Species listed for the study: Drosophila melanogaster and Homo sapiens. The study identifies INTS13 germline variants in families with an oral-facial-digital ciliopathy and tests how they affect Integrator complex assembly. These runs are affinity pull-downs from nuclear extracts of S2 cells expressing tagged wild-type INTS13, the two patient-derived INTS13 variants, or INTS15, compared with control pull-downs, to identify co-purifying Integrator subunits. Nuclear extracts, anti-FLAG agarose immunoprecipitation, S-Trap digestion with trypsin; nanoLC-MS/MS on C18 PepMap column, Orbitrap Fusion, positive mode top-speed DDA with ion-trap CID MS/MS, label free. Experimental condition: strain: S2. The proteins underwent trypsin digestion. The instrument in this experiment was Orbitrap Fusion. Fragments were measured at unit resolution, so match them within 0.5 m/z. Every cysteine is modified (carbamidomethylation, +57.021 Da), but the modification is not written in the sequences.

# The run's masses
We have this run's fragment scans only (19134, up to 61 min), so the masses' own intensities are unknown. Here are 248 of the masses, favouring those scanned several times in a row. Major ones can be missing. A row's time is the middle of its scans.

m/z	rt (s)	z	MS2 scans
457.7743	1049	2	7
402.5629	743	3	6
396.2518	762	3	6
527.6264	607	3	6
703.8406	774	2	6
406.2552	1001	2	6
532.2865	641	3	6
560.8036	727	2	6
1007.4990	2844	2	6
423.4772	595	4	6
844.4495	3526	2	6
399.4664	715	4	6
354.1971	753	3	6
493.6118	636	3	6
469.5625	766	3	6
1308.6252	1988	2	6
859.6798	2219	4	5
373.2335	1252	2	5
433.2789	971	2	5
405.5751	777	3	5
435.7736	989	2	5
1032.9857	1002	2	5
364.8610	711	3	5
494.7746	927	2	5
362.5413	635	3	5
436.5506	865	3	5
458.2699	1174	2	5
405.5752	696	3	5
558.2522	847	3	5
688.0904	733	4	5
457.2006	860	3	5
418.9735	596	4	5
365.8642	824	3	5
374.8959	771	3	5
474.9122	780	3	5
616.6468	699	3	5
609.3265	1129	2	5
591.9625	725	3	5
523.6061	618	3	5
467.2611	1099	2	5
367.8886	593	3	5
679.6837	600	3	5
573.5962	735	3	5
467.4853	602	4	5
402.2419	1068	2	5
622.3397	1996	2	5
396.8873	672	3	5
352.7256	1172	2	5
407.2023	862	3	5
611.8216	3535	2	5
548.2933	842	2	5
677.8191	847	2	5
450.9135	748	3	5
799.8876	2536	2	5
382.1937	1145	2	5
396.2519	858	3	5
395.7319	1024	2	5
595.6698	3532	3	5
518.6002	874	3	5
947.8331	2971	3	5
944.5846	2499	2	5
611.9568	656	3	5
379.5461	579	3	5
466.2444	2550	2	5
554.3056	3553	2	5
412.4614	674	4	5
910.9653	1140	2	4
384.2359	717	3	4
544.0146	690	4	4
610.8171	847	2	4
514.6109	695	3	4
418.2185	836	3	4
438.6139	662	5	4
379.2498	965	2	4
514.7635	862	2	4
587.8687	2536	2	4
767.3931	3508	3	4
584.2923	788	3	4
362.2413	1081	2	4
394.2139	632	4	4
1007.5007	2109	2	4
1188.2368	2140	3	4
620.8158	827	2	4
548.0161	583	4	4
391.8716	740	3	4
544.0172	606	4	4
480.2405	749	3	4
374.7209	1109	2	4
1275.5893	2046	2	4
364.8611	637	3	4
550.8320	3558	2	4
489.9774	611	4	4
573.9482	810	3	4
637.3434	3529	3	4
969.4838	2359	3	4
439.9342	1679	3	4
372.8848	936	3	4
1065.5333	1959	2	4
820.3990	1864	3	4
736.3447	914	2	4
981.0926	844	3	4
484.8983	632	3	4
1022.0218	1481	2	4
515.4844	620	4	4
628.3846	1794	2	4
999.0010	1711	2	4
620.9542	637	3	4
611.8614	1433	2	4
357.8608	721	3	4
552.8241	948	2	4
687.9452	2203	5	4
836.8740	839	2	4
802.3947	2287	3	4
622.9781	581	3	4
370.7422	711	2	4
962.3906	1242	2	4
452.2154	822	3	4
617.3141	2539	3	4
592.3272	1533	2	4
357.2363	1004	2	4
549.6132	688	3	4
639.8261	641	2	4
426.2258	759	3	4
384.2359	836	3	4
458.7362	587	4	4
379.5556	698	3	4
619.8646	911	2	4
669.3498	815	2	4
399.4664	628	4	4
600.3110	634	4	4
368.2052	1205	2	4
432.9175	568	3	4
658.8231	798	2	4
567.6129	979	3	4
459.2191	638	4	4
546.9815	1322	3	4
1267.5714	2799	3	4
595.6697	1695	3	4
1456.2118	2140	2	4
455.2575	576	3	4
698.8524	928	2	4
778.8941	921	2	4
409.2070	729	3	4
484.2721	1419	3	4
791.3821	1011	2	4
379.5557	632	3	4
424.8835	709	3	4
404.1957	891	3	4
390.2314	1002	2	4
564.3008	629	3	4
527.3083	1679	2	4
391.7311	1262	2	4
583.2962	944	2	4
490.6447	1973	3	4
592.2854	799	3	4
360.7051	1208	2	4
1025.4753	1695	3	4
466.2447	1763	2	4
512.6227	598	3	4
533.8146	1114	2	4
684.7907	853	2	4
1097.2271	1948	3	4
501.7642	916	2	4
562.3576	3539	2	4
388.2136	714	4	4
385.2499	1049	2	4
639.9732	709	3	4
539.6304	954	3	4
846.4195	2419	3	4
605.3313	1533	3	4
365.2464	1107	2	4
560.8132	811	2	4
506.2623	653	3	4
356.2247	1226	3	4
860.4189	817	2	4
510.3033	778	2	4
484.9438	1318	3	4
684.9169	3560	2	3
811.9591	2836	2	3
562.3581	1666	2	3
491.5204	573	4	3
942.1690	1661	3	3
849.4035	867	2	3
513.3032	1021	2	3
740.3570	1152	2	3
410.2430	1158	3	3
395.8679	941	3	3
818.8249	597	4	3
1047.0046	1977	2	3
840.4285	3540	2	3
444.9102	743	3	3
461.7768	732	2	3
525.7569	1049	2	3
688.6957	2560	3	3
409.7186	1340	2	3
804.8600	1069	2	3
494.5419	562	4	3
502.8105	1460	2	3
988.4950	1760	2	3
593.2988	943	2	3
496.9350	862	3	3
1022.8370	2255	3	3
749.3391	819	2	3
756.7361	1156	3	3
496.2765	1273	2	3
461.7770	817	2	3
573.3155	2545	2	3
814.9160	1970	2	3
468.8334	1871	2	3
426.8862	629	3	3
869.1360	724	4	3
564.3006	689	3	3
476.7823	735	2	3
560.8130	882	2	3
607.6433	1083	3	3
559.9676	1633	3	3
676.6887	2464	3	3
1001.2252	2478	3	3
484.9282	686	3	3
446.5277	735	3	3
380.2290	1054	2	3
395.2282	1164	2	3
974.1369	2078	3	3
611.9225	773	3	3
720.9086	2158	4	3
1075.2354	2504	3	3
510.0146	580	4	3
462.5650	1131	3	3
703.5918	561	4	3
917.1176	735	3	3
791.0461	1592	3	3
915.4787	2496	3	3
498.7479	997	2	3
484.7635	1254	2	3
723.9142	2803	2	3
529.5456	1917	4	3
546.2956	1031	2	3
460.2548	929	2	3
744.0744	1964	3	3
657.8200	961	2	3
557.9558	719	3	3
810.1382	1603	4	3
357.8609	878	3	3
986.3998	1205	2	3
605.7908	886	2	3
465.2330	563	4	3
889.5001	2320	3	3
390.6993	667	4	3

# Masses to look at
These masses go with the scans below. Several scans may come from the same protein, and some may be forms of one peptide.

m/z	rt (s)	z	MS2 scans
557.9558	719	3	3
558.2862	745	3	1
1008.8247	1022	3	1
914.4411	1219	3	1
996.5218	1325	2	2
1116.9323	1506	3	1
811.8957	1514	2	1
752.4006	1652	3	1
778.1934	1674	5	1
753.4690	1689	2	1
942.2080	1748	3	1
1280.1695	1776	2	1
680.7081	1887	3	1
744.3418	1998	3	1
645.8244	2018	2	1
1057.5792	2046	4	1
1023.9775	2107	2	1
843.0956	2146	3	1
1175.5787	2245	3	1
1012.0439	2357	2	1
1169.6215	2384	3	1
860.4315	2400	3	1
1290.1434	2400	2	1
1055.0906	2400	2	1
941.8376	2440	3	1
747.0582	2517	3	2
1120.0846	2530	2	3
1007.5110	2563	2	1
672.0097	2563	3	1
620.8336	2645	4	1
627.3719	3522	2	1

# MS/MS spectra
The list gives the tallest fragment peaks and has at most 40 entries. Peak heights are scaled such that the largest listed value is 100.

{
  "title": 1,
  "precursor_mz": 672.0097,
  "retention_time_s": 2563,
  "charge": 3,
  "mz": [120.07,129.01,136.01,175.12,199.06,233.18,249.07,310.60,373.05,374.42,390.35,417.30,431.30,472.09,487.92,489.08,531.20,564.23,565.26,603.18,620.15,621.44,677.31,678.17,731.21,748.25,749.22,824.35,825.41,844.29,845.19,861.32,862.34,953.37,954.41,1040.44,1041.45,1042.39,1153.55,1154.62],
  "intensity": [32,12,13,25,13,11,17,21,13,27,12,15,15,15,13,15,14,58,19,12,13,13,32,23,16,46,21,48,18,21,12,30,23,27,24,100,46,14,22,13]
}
Top hit: QNM(+15.99)VMQIISEFIFLER
Est. probability: 99%
Other candidates: nothing close
From: Integrator complex subunit 15 (IntS15, Q9VPF9)
Ions assigned: [(120.07, "F immonium"), (175.12, "y1"), (310.60, "b5 2+"), (373.05, "b3-NH3"), (417.30, "y3"), (431.30, "b7 2+"), (472.09, "b4-NH3"), (487.92, "b8 2+"), (489.08, "b4"), (531.20, "b9 2+"), (564.23, "y4"), (565.26, "y4 13C"), (603.18, "b5-NH3"), (620.15, "b5"), (677.31, "y5"), (731.21, "b6-NH3"), (748.25, "b6"), (749.22, "b6 13C"), (824.35, "y6"), (825.41, "y6 13C"), (844.29, "b7-NH3"), (845.19, "b7-NH3 13C"), (861.32, "b7"), (953.37, "y7"), (1040.44, "y8"), (1041.45, "y8 13C"), (1153.55, "y9"), (1154.62, "y9 13C")]

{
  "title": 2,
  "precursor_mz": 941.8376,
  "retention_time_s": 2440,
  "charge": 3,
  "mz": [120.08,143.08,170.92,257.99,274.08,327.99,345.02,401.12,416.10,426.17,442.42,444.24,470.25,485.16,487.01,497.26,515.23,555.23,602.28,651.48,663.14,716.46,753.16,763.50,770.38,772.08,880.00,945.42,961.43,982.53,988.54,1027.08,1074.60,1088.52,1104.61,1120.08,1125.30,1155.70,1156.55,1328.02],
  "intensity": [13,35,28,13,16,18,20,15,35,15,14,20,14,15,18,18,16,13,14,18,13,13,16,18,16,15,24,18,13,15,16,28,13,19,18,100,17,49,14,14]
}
Top hit: AVSDAAAGEYSSAIETLVTAISLIKQSK
Est. probability: 90%
Other candidates: nothing close
From: Cleavage and polyadenylation specificity factor subunit 6 (Cpsf6, Q9VSH4)
Ions assigned: [(143.08, "a2"), (170.92, "b2"), (257.99, "b3"), (345.02, "y3-NH3 or a4"), (416.10, "a5"), (426.17, "b5-H2O"), (444.24, "b5"), (497.26, "b6-H2O"), (515.23, "b6"), (555.23, "b12 2+"), (716.46, "y6"), (753.16, "b16-H2O 2+"), (770.38, "y22 3+"), (772.08, "b9"), (945.42, "y18 2+ or b20-H2O 2+"), (1027.08, "y19 2+"), (1088.52, "y10"), (1120.08, "y21 2+")]

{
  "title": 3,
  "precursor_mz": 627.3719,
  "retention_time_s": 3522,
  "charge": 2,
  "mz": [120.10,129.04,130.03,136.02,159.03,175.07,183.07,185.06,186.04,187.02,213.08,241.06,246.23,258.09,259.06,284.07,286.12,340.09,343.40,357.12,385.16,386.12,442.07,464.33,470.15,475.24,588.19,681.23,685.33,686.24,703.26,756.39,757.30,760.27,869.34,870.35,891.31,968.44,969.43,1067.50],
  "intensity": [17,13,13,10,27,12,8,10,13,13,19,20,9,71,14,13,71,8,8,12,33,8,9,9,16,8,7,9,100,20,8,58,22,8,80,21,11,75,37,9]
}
Top hit: WVVLAPLVSNR
Est. probability: 99%
Other candidates: nothing close
From: Integrator complex subunit 15 (IntS15, Q9VPF9)
Ions assigned: [(175.07, "y1"), (258.09, "a2"), (286.12, "b2"), (343.40, "y6 2+"), (357.12, "a3"), (385.16, "b3"), (386.12, "b3 13C"), (475.24, "y4"), (588.19, "y5"), (685.33, "y6"), (686.24, "y6 13C"), (756.39, "y7"), (757.30, "y7 13C"), (869.34, "y8"), (870.35, "y8 13C"), (968.44, "y9"), (969.43, "y9 13C"), (1067.50, "y10")]

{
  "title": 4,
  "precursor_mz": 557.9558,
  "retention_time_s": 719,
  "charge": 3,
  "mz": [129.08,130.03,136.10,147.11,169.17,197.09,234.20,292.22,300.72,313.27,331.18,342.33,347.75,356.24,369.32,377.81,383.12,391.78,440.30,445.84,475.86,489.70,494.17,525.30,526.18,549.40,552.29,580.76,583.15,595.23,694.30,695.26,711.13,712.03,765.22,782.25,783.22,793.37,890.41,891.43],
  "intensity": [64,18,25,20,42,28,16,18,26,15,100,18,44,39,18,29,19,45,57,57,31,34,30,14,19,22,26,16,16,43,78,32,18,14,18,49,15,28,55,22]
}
Top hit: KEMHGQAPVVTYPSK
Est. probability: 99%
Other candidates: nothing close
From: Cleavage and polyadenylation specificity factor subunit 6 (Cpsf6, Q9VSH4)
Ions assigned: [(129.08, "y1-H2O"), (136.10, "Y immonium"), (147.11, "y1"), (234.20, "y2"), (292.22, "b5 2+"), (331.18, "y3"), (347.75, "y6 2+"), (356.24, "b6 2+"), (383.12, "b7-NH3 2+ or b7-H2O 2+"), (391.78, "b7 2+"), (440.30, "b8 2+"), (445.84, "y8 2+"), (489.70, "b9 2+"), (494.17, "y4"), (526.18, "b4"), (580.76, "b11-H2O 2+"), (583.15, "b5"), (595.23, "y5"), (694.30, "y6"), (695.26, "y6 13C"), (765.22, "b7-NH3"), (782.25, "b7"), (783.22, "b7 13C"), (793.37, "y7"), (890.41, "y8"), (891.43, "y8 13C")]

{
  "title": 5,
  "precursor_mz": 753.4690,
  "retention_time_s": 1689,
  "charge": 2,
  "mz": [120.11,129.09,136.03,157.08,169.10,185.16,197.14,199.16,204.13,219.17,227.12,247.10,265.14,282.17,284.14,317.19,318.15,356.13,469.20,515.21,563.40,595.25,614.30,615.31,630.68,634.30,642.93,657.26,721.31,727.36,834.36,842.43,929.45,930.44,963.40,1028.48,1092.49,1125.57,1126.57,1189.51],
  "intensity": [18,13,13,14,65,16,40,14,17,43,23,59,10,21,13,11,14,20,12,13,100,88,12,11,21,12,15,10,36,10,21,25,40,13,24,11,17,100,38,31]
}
Top hit: IAPVPVSPTVTLLAK
Est. probability: 90%
Other candidates: nothing close
From: Brahma associated protein 170kD (Bap170, A1Z6M0)
Ions assigned: [(129.09, "y1-H2O"), (157.08, "a2"), (185.16, "b2"), (282.17, "b3"), (515.21, "y10 2+"), (563.40, "y11 2+"), (727.36, "y7-H2O"), (842.43, "y8"), (929.45, "y9"), (930.44, "y9 13C"), (1028.48, "y10"), (1125.57, "y11"), (1126.57, "y11 13C")]

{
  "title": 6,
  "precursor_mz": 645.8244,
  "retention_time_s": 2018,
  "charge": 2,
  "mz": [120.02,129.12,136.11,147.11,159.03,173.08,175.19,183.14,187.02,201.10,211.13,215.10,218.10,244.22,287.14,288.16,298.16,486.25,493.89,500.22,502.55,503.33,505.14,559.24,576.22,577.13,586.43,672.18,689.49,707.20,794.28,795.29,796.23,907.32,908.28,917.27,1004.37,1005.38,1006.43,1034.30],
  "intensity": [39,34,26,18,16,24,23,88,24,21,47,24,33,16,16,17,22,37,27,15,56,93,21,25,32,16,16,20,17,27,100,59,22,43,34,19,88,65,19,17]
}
Top hit: (+42.01)-MLPLSMASAEAK
Est. probability: 99%
Other candidates: nothing close
From: Tumor-supressor protein (l(3)mbt, O76931)
Ions assigned: [(147.11, "y1"), (201.10, "y2-NH3"), (218.10, "y2"), (287.14, "b2"), (493.89, "y10-H2O 2+"), (502.55, "y10 2+"), (505.14, "y5"), (559.24, "y11 2+ or y6-NH3"), (576.22, "y6"), (577.13, "y6 13C"), (707.20, "y7"), (794.28, "y8"), (795.29, "y8 13C"), (907.32, "y9"), (1004.37, "y10"), (1005.38, "y10 13C")]

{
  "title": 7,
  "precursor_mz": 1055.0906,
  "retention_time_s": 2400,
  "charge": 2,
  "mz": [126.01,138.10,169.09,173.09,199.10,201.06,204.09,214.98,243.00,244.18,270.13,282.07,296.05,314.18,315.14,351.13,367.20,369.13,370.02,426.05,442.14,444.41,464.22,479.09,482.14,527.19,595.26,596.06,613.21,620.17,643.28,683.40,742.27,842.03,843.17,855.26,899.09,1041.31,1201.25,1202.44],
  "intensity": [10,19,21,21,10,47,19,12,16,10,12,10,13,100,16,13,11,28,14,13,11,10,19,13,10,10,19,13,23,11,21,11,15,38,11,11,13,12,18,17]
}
Top hit: SILLPALSLCDAIVNSLGPR
Est. probability: 99%
Other candidates: nothing close
From: Nuclear pore complex protein Nup205 (Nup205, Q8IQV9)
Ions assigned: [(173.09, "a2"), (201.06, "b2"), (296.05, "b3-H2O"), (314.18, "b3"), (442.14, "y4"), (595.26, "b6"), (643.28, "y6"), (742.27, "y7"), (842.03, "y16 2+"), (855.26, "y8")]

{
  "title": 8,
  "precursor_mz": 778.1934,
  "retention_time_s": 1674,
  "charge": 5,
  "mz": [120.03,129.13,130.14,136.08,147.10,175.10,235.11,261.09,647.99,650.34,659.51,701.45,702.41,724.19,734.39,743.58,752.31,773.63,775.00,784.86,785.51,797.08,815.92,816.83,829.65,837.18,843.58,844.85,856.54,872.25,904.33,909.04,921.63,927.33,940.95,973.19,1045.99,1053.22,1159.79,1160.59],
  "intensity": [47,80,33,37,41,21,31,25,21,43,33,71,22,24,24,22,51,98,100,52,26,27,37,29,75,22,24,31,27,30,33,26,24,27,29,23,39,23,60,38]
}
Top hit: KFELPHPGMSYNPAPEDHQALIDQVVEREEGIIK
Est. probability: 90%
Other candidates: nothing close
From: Ribosome biogenesis protein NOP53 (CG1785, Q9W3C2)
Ions assigned: [(120.03, "F immonium"), (129.13, "y1-H2O"), (136.08, "Y immonium"), (147.10, "y1"), (650.34, "y11 2+"), (701.45, "b12 2+"), (734.39, "b6-H2O"), (752.31, "b6"), (773.63, "y20 3+"), (785.51, "b14 2+"), (797.08, "y21 3+"), (829.65, "y22 3+"), (856.54, "y15 2+"), (1045.99, "y28 3+"), (1159.79, "y20 2+")]

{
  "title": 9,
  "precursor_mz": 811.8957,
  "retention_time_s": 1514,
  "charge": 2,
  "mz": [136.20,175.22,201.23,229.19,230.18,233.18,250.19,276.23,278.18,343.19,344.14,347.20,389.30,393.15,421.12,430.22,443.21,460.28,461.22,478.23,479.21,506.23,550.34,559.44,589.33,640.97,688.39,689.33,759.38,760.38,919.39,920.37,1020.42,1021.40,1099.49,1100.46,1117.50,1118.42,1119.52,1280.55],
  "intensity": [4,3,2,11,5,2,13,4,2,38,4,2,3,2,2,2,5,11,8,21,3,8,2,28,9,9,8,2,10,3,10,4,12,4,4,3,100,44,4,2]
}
Top hit: LDNYPTCAVEALTR
Est. probability: 99%
Other candidates: nothing close
From: Integrator complex subunit 15 (IntS15, Q9VPF9)
Ions assigned: [(136.20, "Y immonium"), (175.22, "y1"), (201.23, "a2"), (229.19, "b2"), (276.23, "y2"), (343.19, "b3"), (389.30, "y3"), (443.21, "y4-NH3"), (460.28, "y4"), (478.23, "a4"), (506.23, "b4"), (550.34, "y10-H2O 2+"), (559.44, "y10 2+"), (589.33, "y5"), (640.97, "y11 2+"), (688.39, "y6"), (689.33, "y6 13C"), (759.38, "y7"), (760.38, "y7 13C"), (919.39, "y8"), (920.37, "y8 13C"), (1020.42, "y9"), (1021.40, "y9 13C"), (1099.49, "y10-H2O"), (1117.50, "y10"), (1118.42, "y10 13C"), (1280.55, "y11")]

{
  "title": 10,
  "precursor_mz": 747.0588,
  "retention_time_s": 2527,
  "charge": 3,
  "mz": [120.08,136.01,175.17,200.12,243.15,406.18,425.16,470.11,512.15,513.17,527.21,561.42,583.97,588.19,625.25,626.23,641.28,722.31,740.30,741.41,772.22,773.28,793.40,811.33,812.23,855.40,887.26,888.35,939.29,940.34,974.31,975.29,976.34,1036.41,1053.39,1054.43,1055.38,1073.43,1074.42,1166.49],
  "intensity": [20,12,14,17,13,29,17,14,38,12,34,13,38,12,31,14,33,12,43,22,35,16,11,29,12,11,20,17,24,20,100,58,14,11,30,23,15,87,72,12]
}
Top hit: TPLSLEVAQNIVSDFISYSR
Est. probability: 98%
Other candidates: nothing close
From: Integrator complex subunit 15 (IntS15, Q9VPF9)
Ions assigned: [(120.08, "F immonium"), (136.01, "Y immonium"), (175.17, "y1"), (200.12, "b4 2+"), (406.18, "b8 2+"), (425.16, "y3"), (470.11, "b9 2+"), (512.15, "y4 or b5"), (527.21, "b10 2+"), (583.97, "b11 2+"), (625.25, "y5"), (626.23, "y5 13C"), (641.28, "b6"), (722.31, "b7-H2O"), (740.30, "b7"), (741.41, "b7 13C"), (772.22, "y6"), (773.28, "y6 13C"), (793.40, "b8-H2O"), (811.33, "b8"), (812.23, "b8 13C"), (855.40, "b16-H2O 2+ or y15-H2O 2+"), (887.26, "y7"), (939.29, "b9"), (974.31, "y8"), (975.29, "y8 13C"), (1036.41, "b10-NH3"), (1053.39, "b10"), (1054.43, "b10 13C"), (1073.43, "y9"), (1074.42, "y9 13C"), (1166.49, "b11")]

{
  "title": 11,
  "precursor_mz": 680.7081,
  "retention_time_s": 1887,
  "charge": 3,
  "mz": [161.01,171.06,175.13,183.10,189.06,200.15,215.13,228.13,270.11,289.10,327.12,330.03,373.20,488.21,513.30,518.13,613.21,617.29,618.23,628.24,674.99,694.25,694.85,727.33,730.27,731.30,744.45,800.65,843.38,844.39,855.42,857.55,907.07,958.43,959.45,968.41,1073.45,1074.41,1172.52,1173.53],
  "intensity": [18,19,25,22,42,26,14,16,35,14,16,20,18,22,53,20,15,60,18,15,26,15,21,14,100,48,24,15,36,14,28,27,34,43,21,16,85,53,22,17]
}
Top hit: QVVNLVCQMLQVDPLKR
Est. probability: 99%
Other candidates: nothing close
From: non-specific serine/threonine protein kinase (AMPKalpha, Q5U118)
Ions assigned: [(175.13, "y1"), (200.15, "a2"), (228.13, "b2"), (327.12, "b3"), (513.30, "y4"), (628.24, "y5"), (674.99, "p-H2O 3+"), (694.85, "y11 2+"), (727.33, "y6"), (800.65, "y13 2+"), (855.42, "y7"), (857.55, "y14 2+"), (907.07, "y15 2+"), (968.41, "y8")]

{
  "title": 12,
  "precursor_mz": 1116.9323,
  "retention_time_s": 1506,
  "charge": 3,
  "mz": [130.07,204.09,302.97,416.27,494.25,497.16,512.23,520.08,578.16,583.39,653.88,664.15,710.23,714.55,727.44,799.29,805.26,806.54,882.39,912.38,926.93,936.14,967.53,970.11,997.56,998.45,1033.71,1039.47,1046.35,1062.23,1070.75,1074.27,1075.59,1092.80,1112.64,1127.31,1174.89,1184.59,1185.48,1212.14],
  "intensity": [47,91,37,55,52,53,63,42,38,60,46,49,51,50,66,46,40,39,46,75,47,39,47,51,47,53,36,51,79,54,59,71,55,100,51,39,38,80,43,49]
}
Top hit: NSLTVETSNKPIQPGGSAAAAAVGGGTGGAPLTLVGK
Est. probability: 90%
Other candidates: nothing close
From: Tumor-supressor protein (l(3)mbt, O76931)
Ions assigned: [(204.09, "y2"), (302.97, "y3"), (416.27, "y4 or b4"), (727.44, "y7"), (912.38, "y10"), (926.93, "b19 2+"), (998.45, "b21 2+"), (1033.71, "b22 2+"), (1070.75, "y12"), (1184.59, "y14"), (1185.48, "y14 13C")]

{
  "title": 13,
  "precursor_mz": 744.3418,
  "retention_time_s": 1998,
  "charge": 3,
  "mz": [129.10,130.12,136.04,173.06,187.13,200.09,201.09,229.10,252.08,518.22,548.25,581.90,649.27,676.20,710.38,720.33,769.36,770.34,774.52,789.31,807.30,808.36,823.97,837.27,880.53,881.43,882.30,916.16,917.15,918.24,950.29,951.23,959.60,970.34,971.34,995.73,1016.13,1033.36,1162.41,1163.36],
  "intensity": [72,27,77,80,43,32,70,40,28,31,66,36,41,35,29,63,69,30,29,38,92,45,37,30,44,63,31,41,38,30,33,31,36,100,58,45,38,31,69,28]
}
Top hit: VTMRDEWDEVYSAMETLR
Est. probability: 99%
Other candidates: nothing close
From: Brahma associated protein 170kD (Bap170, A1Z6M0)
Ions assigned: [(136.04, "Y immonium"), (173.06, "a2"), (201.09, "b2"), (518.22, "y4"), (581.90, "b9 2+"), (649.27, "y5"), (720.33, "y6"), (807.30, "y7"), (808.36, "y7 13C"), (950.29, "y15 2+"), (970.34, "y8"), (971.34, "y8 13C"), (1016.13, "y16 2+"), (1033.36, "b8"), (1162.41, "b9"), (1163.36, "b9 13C")]

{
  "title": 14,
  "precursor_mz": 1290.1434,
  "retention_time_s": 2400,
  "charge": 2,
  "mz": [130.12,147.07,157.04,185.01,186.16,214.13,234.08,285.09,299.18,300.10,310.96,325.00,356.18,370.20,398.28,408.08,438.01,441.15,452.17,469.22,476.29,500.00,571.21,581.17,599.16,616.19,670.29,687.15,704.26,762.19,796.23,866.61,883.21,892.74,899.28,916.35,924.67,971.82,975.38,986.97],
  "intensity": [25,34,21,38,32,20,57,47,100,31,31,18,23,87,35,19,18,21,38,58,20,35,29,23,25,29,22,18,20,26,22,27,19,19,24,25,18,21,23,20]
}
Top hit: LANVAFSNVEASGVLSHIMYELSQ
Est. probability: 90%
Other candidates: nothing close
From: Brahma associated protein 170kD (Bap170, A1Z6M0)
Ions assigned: [(130.12, "y1-NH3"), (147.07, "y1"), (157.04, "a2"), (185.01, "b2"), (234.08, "y2"), (299.18, "b3"), (370.20, "a4"), (398.28, "b4"), (441.15, "a5"), (452.17, "b5-NH3"), (469.22, "b5"), (476.29, "y4"), (599.16, "b6-NH3"), (616.19, "b6"), (883.21, "y7"), (899.28, "b9-NH3"), (916.35, "b9")]

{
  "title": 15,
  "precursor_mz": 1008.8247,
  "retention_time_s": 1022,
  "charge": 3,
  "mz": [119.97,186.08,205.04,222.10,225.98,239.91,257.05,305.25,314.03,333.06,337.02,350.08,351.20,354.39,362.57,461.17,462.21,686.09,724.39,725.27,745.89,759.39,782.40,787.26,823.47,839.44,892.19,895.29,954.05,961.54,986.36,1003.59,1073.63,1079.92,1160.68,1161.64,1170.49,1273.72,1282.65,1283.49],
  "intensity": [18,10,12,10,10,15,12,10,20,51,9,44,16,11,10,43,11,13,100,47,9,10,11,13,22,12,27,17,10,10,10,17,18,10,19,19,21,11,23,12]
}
Top hit: FGQQPQYQNQQSTQNSSSYVPNRPIK
Est. probability: 99%
Other candidates: nothing close
From: Retrovirus-related Gag polyprotein from copia-like transposable element 17.6 (gag, P04282)
Ions assigned: [(119.97, "F immonium"), (205.04, "b2"), (257.05, "y4 2+"), (333.06, "b3"), (461.17, "b4"), (462.21, "b4 13C"), (724.39, "y6"), (725.27, "y6 13C"), (745.89, "y13 2+"), (759.39, "b13-H2O 2+"), (823.47, "y7"), (839.44, "y15 2+"), (1073.63, "y9"), (1160.68, "y10"), (1170.49, "y20 2+"), (1273.72, "y22-H2O 2+"), (1282.65, "y22 2+")]

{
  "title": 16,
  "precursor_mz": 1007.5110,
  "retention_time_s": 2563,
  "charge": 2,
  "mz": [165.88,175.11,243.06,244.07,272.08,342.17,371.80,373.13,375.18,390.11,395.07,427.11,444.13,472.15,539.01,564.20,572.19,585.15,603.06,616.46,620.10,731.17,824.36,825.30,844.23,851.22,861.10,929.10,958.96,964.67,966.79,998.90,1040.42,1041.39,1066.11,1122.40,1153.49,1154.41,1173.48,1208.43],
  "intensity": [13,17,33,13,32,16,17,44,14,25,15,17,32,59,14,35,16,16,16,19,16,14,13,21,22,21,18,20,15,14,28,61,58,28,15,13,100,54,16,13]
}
The same neutral mass as scan 1, in a different charge state and at about the same time. The peaks in common include that scan's b5, b7, y1, y4, y6, y8 and y9.
Top hit: QNM(+15.99)VMQIISEFIFLER
Est. probability: 99%
Other candidates: nothing close
From: Integrator complex subunit 15 (IntS15, Q9VPF9)
Ions assigned: [(175.11, "y1"), (243.06, "b2"), (373.13, "b3-NH3"), (390.11, "b3"), (472.15, "b4-NH3"), (564.20, "y4"), (603.06, "b5-NH3"), (620.10, "b5"), (731.17, "b6-NH3"), (824.36, "y6"), (844.23, "b7-NH3"), (861.10, "b7"), (1040.42, "y8"), (1041.39, "y8 13C"), (1153.49, "y9"), (1154.41, "y9 13C"), (1173.48, "b10-NH3")]

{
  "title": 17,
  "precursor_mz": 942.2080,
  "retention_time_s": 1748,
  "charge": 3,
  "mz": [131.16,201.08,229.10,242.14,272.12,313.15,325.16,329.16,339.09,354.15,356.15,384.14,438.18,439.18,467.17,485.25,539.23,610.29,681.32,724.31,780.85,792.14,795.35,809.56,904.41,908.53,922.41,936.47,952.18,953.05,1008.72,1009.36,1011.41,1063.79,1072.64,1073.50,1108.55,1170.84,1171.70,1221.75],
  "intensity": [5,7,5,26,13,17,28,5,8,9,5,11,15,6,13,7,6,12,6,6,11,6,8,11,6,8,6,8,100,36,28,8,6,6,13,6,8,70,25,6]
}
Top hit: IQAATPVQIPSTGPGAQVSLLANPLKPR
Est. probability: 99%
Other candidates: nothing close
From: Tumor-supressor protein (l(3)mbt, O76931)
Ions assigned: [(201.08, "y3 2+"), (242.14, "b2"), (272.12, "y2"), (313.15, "b3"), (356.15, "a4"), (384.14, "b4"), (467.17, "b5-H2O"), (485.25, "b5"), (610.29, "y5"), (681.32, "b7"), (724.31, "y6"), (780.85, "y15 2+ or y23 3+"), (795.35, "y7"), (809.56, "y16 2+ or b17 2+"), (908.53, "y8"), (922.41, "b9"), (936.47, "p-H2O 3+"), (952.18, "y19 2+"), (1008.72, "y20 2+"), (1063.79, "y21-H2O 2+"), (1072.64, "y21 2+"), (1108.55, "y10"), (1170.84, "y23 2+")]

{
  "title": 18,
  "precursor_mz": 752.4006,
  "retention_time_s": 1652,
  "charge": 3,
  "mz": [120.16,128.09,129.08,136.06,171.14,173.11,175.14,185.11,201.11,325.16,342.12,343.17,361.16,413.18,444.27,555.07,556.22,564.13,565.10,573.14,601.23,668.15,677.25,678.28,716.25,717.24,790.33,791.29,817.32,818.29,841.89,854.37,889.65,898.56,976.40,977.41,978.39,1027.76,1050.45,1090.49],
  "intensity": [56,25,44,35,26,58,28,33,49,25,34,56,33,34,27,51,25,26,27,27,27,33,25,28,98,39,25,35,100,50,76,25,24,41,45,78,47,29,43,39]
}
Top hit: VTSTAISAFVNNPLMQHTPVK
Est. probability: 90%
Other candidates: nothing close
From: Brahma associated protein 170kD (Bap170, A1Z6M0)
Ions assigned: [(120.16, "F immonium"), (129.08, "y1-H2O"), (173.11, "a2"), (201.11, "b2"), (325.16, "y3-H2O"), (343.17, "y3"), (444.27, "y4"), (564.13, "y5-NH3"), (573.14, "b6"), (841.89, "y15 2+"), (889.65, "y16-H2O 2+"), (898.56, "y16 2+"), (977.41, "b10"), (978.39, "b10 13C"), (1027.76, "y19 2+"), (1050.45, "y9")]

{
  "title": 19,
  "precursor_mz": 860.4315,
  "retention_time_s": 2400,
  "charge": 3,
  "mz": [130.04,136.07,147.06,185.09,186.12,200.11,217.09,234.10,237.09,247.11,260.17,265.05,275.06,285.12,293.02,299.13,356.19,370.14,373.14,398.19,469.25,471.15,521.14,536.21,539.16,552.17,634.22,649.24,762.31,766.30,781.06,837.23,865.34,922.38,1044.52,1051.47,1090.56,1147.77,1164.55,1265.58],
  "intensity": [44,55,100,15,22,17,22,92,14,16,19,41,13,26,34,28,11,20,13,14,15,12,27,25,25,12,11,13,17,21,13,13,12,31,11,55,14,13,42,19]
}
Same neutral mass as scan 14, in a different charge state and at about the same time. Recurring here: that scan's b2, b3, b4, b5, y1 and y2.
Top hit: LANVAFSNVEASGVLSHIMYELSQ
Est. probability: 90%
Other candidates: nothing close
From: Brahma associated protein 170kD (Bap170, A1Z6M0)
Ions assigned: [(130.04, "y1-NH3"), (136.07, "Y immonium"), (147.06, "y1"), (185.09, "b2"), (217.09, "y2-NH3"), (234.10, "y2"), (299.13, "b3"), (398.19, "b4"), (469.25, "b5"), (865.34, "y7-H2O"), (1090.56, "y9-NH3"), (1164.55, "b22-H2O 2+")]

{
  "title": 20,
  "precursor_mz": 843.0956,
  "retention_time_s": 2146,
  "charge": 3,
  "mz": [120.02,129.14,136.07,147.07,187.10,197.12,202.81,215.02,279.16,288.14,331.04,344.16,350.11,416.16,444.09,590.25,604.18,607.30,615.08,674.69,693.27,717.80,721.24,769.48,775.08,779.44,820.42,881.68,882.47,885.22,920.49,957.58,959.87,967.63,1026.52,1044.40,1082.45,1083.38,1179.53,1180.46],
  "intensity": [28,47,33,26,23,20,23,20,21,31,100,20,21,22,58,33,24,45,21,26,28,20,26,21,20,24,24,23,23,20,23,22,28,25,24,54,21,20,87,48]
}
Top hit: SDQIVADYIDDLPDFVNPHILK
Est. probability: 99%
Other candidates: nothing close
From: DNA repair protein Rev1 (Rev1, Q9W0P2)
Ions assigned: [(120.02, "F immonium"), (129.14, "y1-H2O"), (136.07, "Y immonium"), (147.07, "y1"), (187.10, "y3 2+"), (331.04, "b3"), (416.16, "a4"), (444.09, "b4"), (590.25, "y10 2+ or y5-NH3"), (607.30, "y5"), (674.69, "b12 2+"), (721.24, "y6"), (820.42, "y7"), (957.58, "y16 2+"), (967.63, "y8"), (1082.45, "y9"), (1179.53, "y10"), (1180.46, "y10 13C")]

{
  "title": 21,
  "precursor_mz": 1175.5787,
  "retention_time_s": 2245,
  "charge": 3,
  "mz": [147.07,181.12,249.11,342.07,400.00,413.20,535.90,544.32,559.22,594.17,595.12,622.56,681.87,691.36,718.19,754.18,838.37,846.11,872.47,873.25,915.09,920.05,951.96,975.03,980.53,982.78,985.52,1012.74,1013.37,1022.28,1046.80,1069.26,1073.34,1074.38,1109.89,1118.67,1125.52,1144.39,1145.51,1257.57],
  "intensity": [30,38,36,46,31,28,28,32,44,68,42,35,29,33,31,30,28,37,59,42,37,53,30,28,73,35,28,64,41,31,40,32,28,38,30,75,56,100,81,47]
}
Top hit: QHNTLPFWGNESSMNLNALILANIQSSSYFK
Est. probability: 90%
Other candidates: nothing close
From: Pre-mRNA-splicing factor 38 (Dmel\CG1622, Q9VYE9)
Ions assigned: [(147.07, "y1"), (544.32, "y4"), (594.17, "b5"), (691.36, "b6"), (718.19, "y6"), (838.37, "b7"), (846.11, "y7"), (872.47, "b15 2+"), (985.52, "b17 2+"), (1073.34, "y9"), (1144.39, "y10"), (1145.51, "y10 13C"), (1257.57, "y11")]

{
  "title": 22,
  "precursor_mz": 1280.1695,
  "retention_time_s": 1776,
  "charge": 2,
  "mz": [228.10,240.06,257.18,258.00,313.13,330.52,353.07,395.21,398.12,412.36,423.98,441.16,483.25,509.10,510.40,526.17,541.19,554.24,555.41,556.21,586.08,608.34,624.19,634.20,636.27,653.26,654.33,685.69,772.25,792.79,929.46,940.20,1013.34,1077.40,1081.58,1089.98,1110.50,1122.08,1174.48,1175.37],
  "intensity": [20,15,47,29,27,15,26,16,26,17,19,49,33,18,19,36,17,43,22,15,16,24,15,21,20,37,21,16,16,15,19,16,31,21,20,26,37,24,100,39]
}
Top hit: ALQQLVSSGESTALPSQDLM(+15.99)QIVK
Est. probability: 90%
Other candidates: nothing close
From: Integrator complex subunit 15 (IntS15, Q9VPF9)
Ions assigned: [(228.10, "y2-H2O"), (313.13, "b3"), (423.98, "b4-NH3"), (441.16, "b4"), (526.17, "a5"), (554.24, "b5"), (634.20, "y5"), (636.27, "b6-NH3"), (653.26, "b6"), (1013.34, "b10"), (1077.40, "y9"), (1174.48, "y10"), (1175.37, "y10 13C")]

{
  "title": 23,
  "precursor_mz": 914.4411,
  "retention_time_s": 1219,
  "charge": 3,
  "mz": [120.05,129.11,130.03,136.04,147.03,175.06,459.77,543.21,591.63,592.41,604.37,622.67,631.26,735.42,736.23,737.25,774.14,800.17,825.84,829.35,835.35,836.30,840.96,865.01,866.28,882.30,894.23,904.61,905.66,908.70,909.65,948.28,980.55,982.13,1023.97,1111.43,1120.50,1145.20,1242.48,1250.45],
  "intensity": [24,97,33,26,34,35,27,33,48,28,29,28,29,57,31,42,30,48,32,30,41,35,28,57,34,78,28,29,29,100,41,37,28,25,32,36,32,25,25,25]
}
Top hit: unidentified

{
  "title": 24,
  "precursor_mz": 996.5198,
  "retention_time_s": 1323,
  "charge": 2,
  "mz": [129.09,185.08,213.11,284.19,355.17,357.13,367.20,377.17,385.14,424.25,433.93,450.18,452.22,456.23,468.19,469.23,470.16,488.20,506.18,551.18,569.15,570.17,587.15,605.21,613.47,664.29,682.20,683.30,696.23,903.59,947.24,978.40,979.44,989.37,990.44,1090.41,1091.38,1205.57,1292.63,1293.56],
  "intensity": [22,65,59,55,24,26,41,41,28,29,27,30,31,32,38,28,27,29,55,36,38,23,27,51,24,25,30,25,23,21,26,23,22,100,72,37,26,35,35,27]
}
Top hit: IVATTTLSDTPSTVVETEK
Est. probability: 99%
Other candidates: nothing close
From: Helicase domino (dom, Q9NDJ2)
Ions assigned: [(129.09, "y1-H2O"), (185.08, "a2"), (213.11, "b2"), (284.19, "b3"), (357.13, "a4"), (367.20, "b4-H2O"), (377.17, "y3"), (385.14, "b4"), (468.19, "b5-H2O"), (488.20, "y4-H2O"), (506.18, "y4"), (587.15, "b6 or y5-H2O"), (605.21, "y5"), (989.37, "y9"), (990.44, "y9 13C"), (1090.41, "y10"), (1091.38, "y10 13C"), (1205.57, "y11"), (1292.63, "y12"), (1293.56, "y12 13C")]

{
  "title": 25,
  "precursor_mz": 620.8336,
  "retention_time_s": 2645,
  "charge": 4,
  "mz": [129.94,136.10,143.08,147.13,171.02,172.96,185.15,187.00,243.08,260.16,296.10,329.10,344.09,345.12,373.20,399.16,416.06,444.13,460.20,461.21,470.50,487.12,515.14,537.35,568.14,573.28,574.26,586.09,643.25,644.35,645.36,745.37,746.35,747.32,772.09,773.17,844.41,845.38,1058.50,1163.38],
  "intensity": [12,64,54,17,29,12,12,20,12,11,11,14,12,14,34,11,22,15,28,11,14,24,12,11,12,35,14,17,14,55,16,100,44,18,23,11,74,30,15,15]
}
Against scan 2, the neutral mass is about 343.19 Da lighter. Recurring here: that scan's b2, b5 and b6. Shifted by that mass: that scan's y6 to 373.20 (y3 here), y10 to 745.37 (y7 here).
Top hit: AVSDAAAGEYSSAIETLVTAISLIK
Est. probability: 99%
Other candidates: nothing close
From: Cleavage and polyadenylation specificity factor subunit 6 (Cpsf6, Q9VSH4)
Ions assigned: [(129.94, "y1-NH3"), (136.10, "Y immonium"), (143.08, "a2"), (147.13, "y1"), (171.02, "b2"), (187.00, "y3 2+ or b4 2+"), (243.08, "y2-NH3"), (260.16, "y2"), (345.12, "a4"), (373.20, "y3"), (444.13, "b5"), (460.20, "y4"), (461.21, "y4 13C"), (487.12, "a6"), (515.14, "b6"), (568.14, "b7-H2O"), (573.28, "y5"), (574.26, "y5 13C"), (586.09, "b7"), (643.25, "b8"), (644.35, "y6"), (645.36, "y6 13C"), (745.37, "y7"), (746.35, "y7 13C"), (844.41, "y8"), (845.38, "y8 13C"), (1058.50, "y10")]

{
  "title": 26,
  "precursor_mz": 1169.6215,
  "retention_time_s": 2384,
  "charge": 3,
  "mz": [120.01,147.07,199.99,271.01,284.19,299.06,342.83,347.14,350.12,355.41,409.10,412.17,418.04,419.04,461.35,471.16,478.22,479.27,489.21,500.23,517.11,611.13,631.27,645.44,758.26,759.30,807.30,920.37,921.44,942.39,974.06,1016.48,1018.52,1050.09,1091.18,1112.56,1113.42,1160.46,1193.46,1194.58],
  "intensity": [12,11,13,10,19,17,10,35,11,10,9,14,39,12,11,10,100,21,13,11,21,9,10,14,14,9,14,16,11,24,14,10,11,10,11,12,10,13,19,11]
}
Top hit: FAQAVQIALSSNCITNQIQLLCLLESLPPHK
Est. probability: 90%
Other candidates: nothing close
From: Integrator complex subunit 15 (IntS15, Q9VPF9)
Ions assigned: [(120.01, "F immonium"), (147.07, "y1"), (347.14, "b3"), (418.04, "b4"), (419.04, "b4 13C"), (478.22, "y4"), (479.27, "y4 13C"), (517.11, "b5"), (758.26, "b7"), (807.30, "y7"), (920.37, "y8"), (921.44, "y8 13C"), (942.39, "b9"), (1016.48, "y9-NH3"), (1050.09, "y18-H2O 2+"), (1193.46, "y10"), (1194.58, "y10 13C")]

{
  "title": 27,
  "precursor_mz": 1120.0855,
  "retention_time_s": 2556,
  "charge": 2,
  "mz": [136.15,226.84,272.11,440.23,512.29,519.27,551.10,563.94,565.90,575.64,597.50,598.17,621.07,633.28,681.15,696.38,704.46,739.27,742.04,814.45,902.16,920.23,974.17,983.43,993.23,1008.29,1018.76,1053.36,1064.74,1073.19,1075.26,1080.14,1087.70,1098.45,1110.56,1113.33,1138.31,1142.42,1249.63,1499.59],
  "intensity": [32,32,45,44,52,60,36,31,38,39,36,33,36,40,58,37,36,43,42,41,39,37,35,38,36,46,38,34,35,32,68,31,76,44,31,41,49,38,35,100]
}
Top hit: TPLSLEVAQNIVSDFISYSR
Est. probability: 90%
Other candidates: nothing close
From: Integrator complex subunit 15 (IntS15, Q9VPF9)
Ions assigned: [(136.15, "Y immonium"), (512.29, "y4 or b5"), (1053.36, "b10"), (1499.59, "y13")]

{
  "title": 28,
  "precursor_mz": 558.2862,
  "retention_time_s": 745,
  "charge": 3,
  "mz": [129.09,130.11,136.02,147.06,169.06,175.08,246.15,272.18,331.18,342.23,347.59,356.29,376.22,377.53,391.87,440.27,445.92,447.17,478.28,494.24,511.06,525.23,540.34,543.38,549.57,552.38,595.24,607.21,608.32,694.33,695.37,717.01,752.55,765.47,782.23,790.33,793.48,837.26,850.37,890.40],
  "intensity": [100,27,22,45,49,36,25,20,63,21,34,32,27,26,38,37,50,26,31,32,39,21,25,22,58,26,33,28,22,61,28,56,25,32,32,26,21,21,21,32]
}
Top hit: KEMHGQAPVVTYPSK at M+1
Est. probability: 90%
Other candidates: nothing close
From: Cleavage and polyadenylation specificity factor subunit 6 (Cpsf6, Q9VSH4)
Ions assigned: [(129.09, "y1-H2O"), (136.02, "Y immonium"), (147.06, "y1"), (331.18, "y3"), (356.29, "b6 2+"), (391.87, "b7 2+"), (440.27, "b8 2+"), (445.92, "y8 2+"), (494.24, "y4"), (595.24, "y5"), (694.33, "y6"), (695.37, "y6 13C"), (782.23, "b7"), (793.48, "y7"), (890.40, "y8")]

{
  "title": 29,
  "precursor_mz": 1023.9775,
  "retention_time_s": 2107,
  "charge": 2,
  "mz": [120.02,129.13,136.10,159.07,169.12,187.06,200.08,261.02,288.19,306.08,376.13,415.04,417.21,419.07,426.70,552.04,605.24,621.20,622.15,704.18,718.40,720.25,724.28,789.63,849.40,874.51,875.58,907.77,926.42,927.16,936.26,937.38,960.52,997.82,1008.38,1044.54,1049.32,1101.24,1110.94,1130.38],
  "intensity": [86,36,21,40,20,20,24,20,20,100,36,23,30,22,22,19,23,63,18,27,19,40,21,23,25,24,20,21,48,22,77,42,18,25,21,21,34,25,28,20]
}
Top hit: SAFIWDDYISEVGGMAASK
Est. probability: 99%
Other candidates: nothing close
From: Tumor-supressor protein (l(3)mbt, O76931)
Ions assigned: [(120.02, "F immonium"), (136.10, "Y immonium"), (288.19, "b3-H2O or y3-NH3"), (306.08, "b3"), (376.13, "y4"), (419.07, "b4"), (605.24, "b5"), (621.20, "y7"), (622.15, "y7 13C"), (720.25, "y8 or b6"), (849.40, "y9"), (936.26, "y10"), (937.38, "y10 13C"), (1049.32, "y11")]

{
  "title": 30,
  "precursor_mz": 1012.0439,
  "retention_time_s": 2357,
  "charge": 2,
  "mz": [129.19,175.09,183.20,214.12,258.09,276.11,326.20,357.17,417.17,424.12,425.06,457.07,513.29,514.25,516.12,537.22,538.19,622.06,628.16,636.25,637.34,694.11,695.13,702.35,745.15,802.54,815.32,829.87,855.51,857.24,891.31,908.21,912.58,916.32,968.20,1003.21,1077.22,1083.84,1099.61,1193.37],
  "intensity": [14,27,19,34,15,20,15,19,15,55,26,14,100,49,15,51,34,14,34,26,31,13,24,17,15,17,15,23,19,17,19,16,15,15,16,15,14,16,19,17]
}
Against scan 11, this peptide measures about 17.03 Da lighter. Shared peaks include that scan's y1, y4, y5 and y7.
Top hit: (-17.03)-QVVNLVCQMLQVDPLKR
Est. probability: 99%
Other candidates: nothing close
From: non-specific serine/threonine protein kinase (AMPKalpha, Q5U118)
Ions assigned: [(175.09, "y1"), (424.12, "b4"), (513.29, "y4"), (537.22, "b5"), (628.16, "y5"), (636.25, "b6"), (855.51, "y7"), (1003.21, "p-H2O 2+"), (1099.61, "y9")]

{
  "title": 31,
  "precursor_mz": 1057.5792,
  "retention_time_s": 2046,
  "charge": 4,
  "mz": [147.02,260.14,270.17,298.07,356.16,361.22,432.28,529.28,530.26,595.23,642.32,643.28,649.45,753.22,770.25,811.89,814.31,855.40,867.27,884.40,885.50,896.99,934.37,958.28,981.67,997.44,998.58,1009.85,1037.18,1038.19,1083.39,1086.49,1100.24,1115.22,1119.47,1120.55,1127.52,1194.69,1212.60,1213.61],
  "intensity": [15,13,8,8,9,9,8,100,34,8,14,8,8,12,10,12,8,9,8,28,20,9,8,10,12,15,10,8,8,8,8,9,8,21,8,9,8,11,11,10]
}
Top hit: TSTPQQQIFIAPQRPVPALGAGQMSPSLLSQLNQIPATIK
Est. probability: 90%
Other candidates: nothing close
From: Brahma associated protein 170kD (Bap170, A1Z6M0)
Ions assigned: [(147.02, "y1"), (260.14, "y2"), (361.22, "y3"), (432.28, "y4"), (529.28, "y5"), (530.26, "y5 13C"), (642.32, "y6"), (753.22, "b7-H2O"), (770.25, "y7"), (811.89, "y15 2+"), (855.40, "y16 2+"), (884.40, "y8 or b8"), (896.99, "b16 2+"), (997.44, "y9"), (998.58, "y9 13C"), (1115.22, "y32 3+"), (1127.52, "b10-NH3"), (1212.60, "y11"), (1213.61, "y11 13C")]

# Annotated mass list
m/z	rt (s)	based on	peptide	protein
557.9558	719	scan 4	KEMHGQAPVVTYPSK	Cpsf6
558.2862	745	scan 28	KEMHGQAPVVTYPSK at M+1	Cpsf6
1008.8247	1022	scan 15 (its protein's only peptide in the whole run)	FGQQPQYQNQQSTQNSSSYVPNRPIK	gag (rests on one peptide)
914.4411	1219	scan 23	unassigned	-
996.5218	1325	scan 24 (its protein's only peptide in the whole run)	IVATTTLSDTPSTVVETEK	dom (rests on one peptide)
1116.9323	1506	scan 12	NSLTVETSNKPIQPGGSAAAAAVGGGTGGAPLTLVGK	l(3)mbt
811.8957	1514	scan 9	LDNYPTCAVEALTR	IntS15
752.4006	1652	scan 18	VTSTAISAFVNNPLMQHTPVK	Bap170
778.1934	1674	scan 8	KFELPHPGMSYNPAPEDHQALIDQVVEREEGIIK	CG1785
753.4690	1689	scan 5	IAPVPVSPTVTLLAK	Bap170
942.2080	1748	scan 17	IQAATPVQIPSTGPGAQVSLLANPLKPR	l(3)mbt
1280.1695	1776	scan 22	ALQQLVSSGESTALPSQDLM(+15.99)QIVK	IntS15
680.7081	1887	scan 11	QVVNLVCQMLQVDPLKR	AMPKalpha
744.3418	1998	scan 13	VTMRDEWDEVYSAMETLR	Bap170
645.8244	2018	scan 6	(+42.01)-MLPLSMASAEAK	l(3)mbt
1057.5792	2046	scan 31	TSTPQQQIFIAPQRPVPALGAGQMSPSLLSQLNQIPATIK	Bap170
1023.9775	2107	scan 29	SAFIWDDYISEVGGMAASK	l(3)mbt
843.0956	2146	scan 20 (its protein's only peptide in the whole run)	SDQIVADYIDDLPDFVNPHILK	Rev1 (rests on one peptide)
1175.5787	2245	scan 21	QHNTLPFWGNESSMNLNALILANIQSSSYFK	Pre-mRNA-splicing factor 38 (Q9VYE9)
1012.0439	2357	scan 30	(-17.03)-QVVNLVCQMLQVDPLKR	AMPKalpha
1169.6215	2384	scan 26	FAQAVQIALSSNCITNQIQLLCLLESLPPHK	IntS15
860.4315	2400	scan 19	LANVAFSNVEASGVLSHIMYELSQ	Bap170
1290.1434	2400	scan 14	LANVAFSNVEASGVLSHIMYELSQ	Bap170
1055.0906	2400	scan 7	SILLPALSLCDAIVNSLGPR	Nup205
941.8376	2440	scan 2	AVSDAAAGEYSSAIETLVTAISLIKQSK	Cpsf6
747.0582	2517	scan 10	TPLSLEVAQNIVSDFISYSR	IntS15
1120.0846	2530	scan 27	TPLSLEVAQNIVSDFISYSR	IntS15
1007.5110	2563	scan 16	QNM(+15.99)VMQIISEFIFLER	IntS15
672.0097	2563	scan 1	QNM(+15.99)VMQIISEFIFLER	IntS15
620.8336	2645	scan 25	AVSDAAAGEYSSAIETLVTAISLIK	Cpsf6
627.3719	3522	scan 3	WVVLAPLVSNR	IntS15

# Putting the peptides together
- Scans 1, 3, 9, 10, 16, 22, 26 and 27: 6 peptides of Integrator complex subunit 15 (IntS15, Q9VPF9). These scans cover residues 19-32, 43-58, 151-170, 257-267, 280-303 and 332-362 of its 373 residues.
- Scans 2, 4, 25 and 28: 3 peptides of Cleavage and polyadenylation specificity factor subunit 6 (Cpsf6, Q9VSH4). These scans cover residues 159-173 and 466-493 of its 652 residues.
- Scans 5, 13, 14, 18, 19 and 31: 5 peptides of Brahma associated protein 170kD (Bap170, A1Z6M0). These scans cover residues 113-130, 861-881, 1172-1211, 1364-1378 and 1665-1688 of its 1688 residues.
- Scans 6, 12, 17 and 29: 4 peptides of Tumor-supressor protein (l(3)mbt, O76931). These scans cover residues 1-12, 165-201, 208-235 and 1033-1051 of its 1477 residues.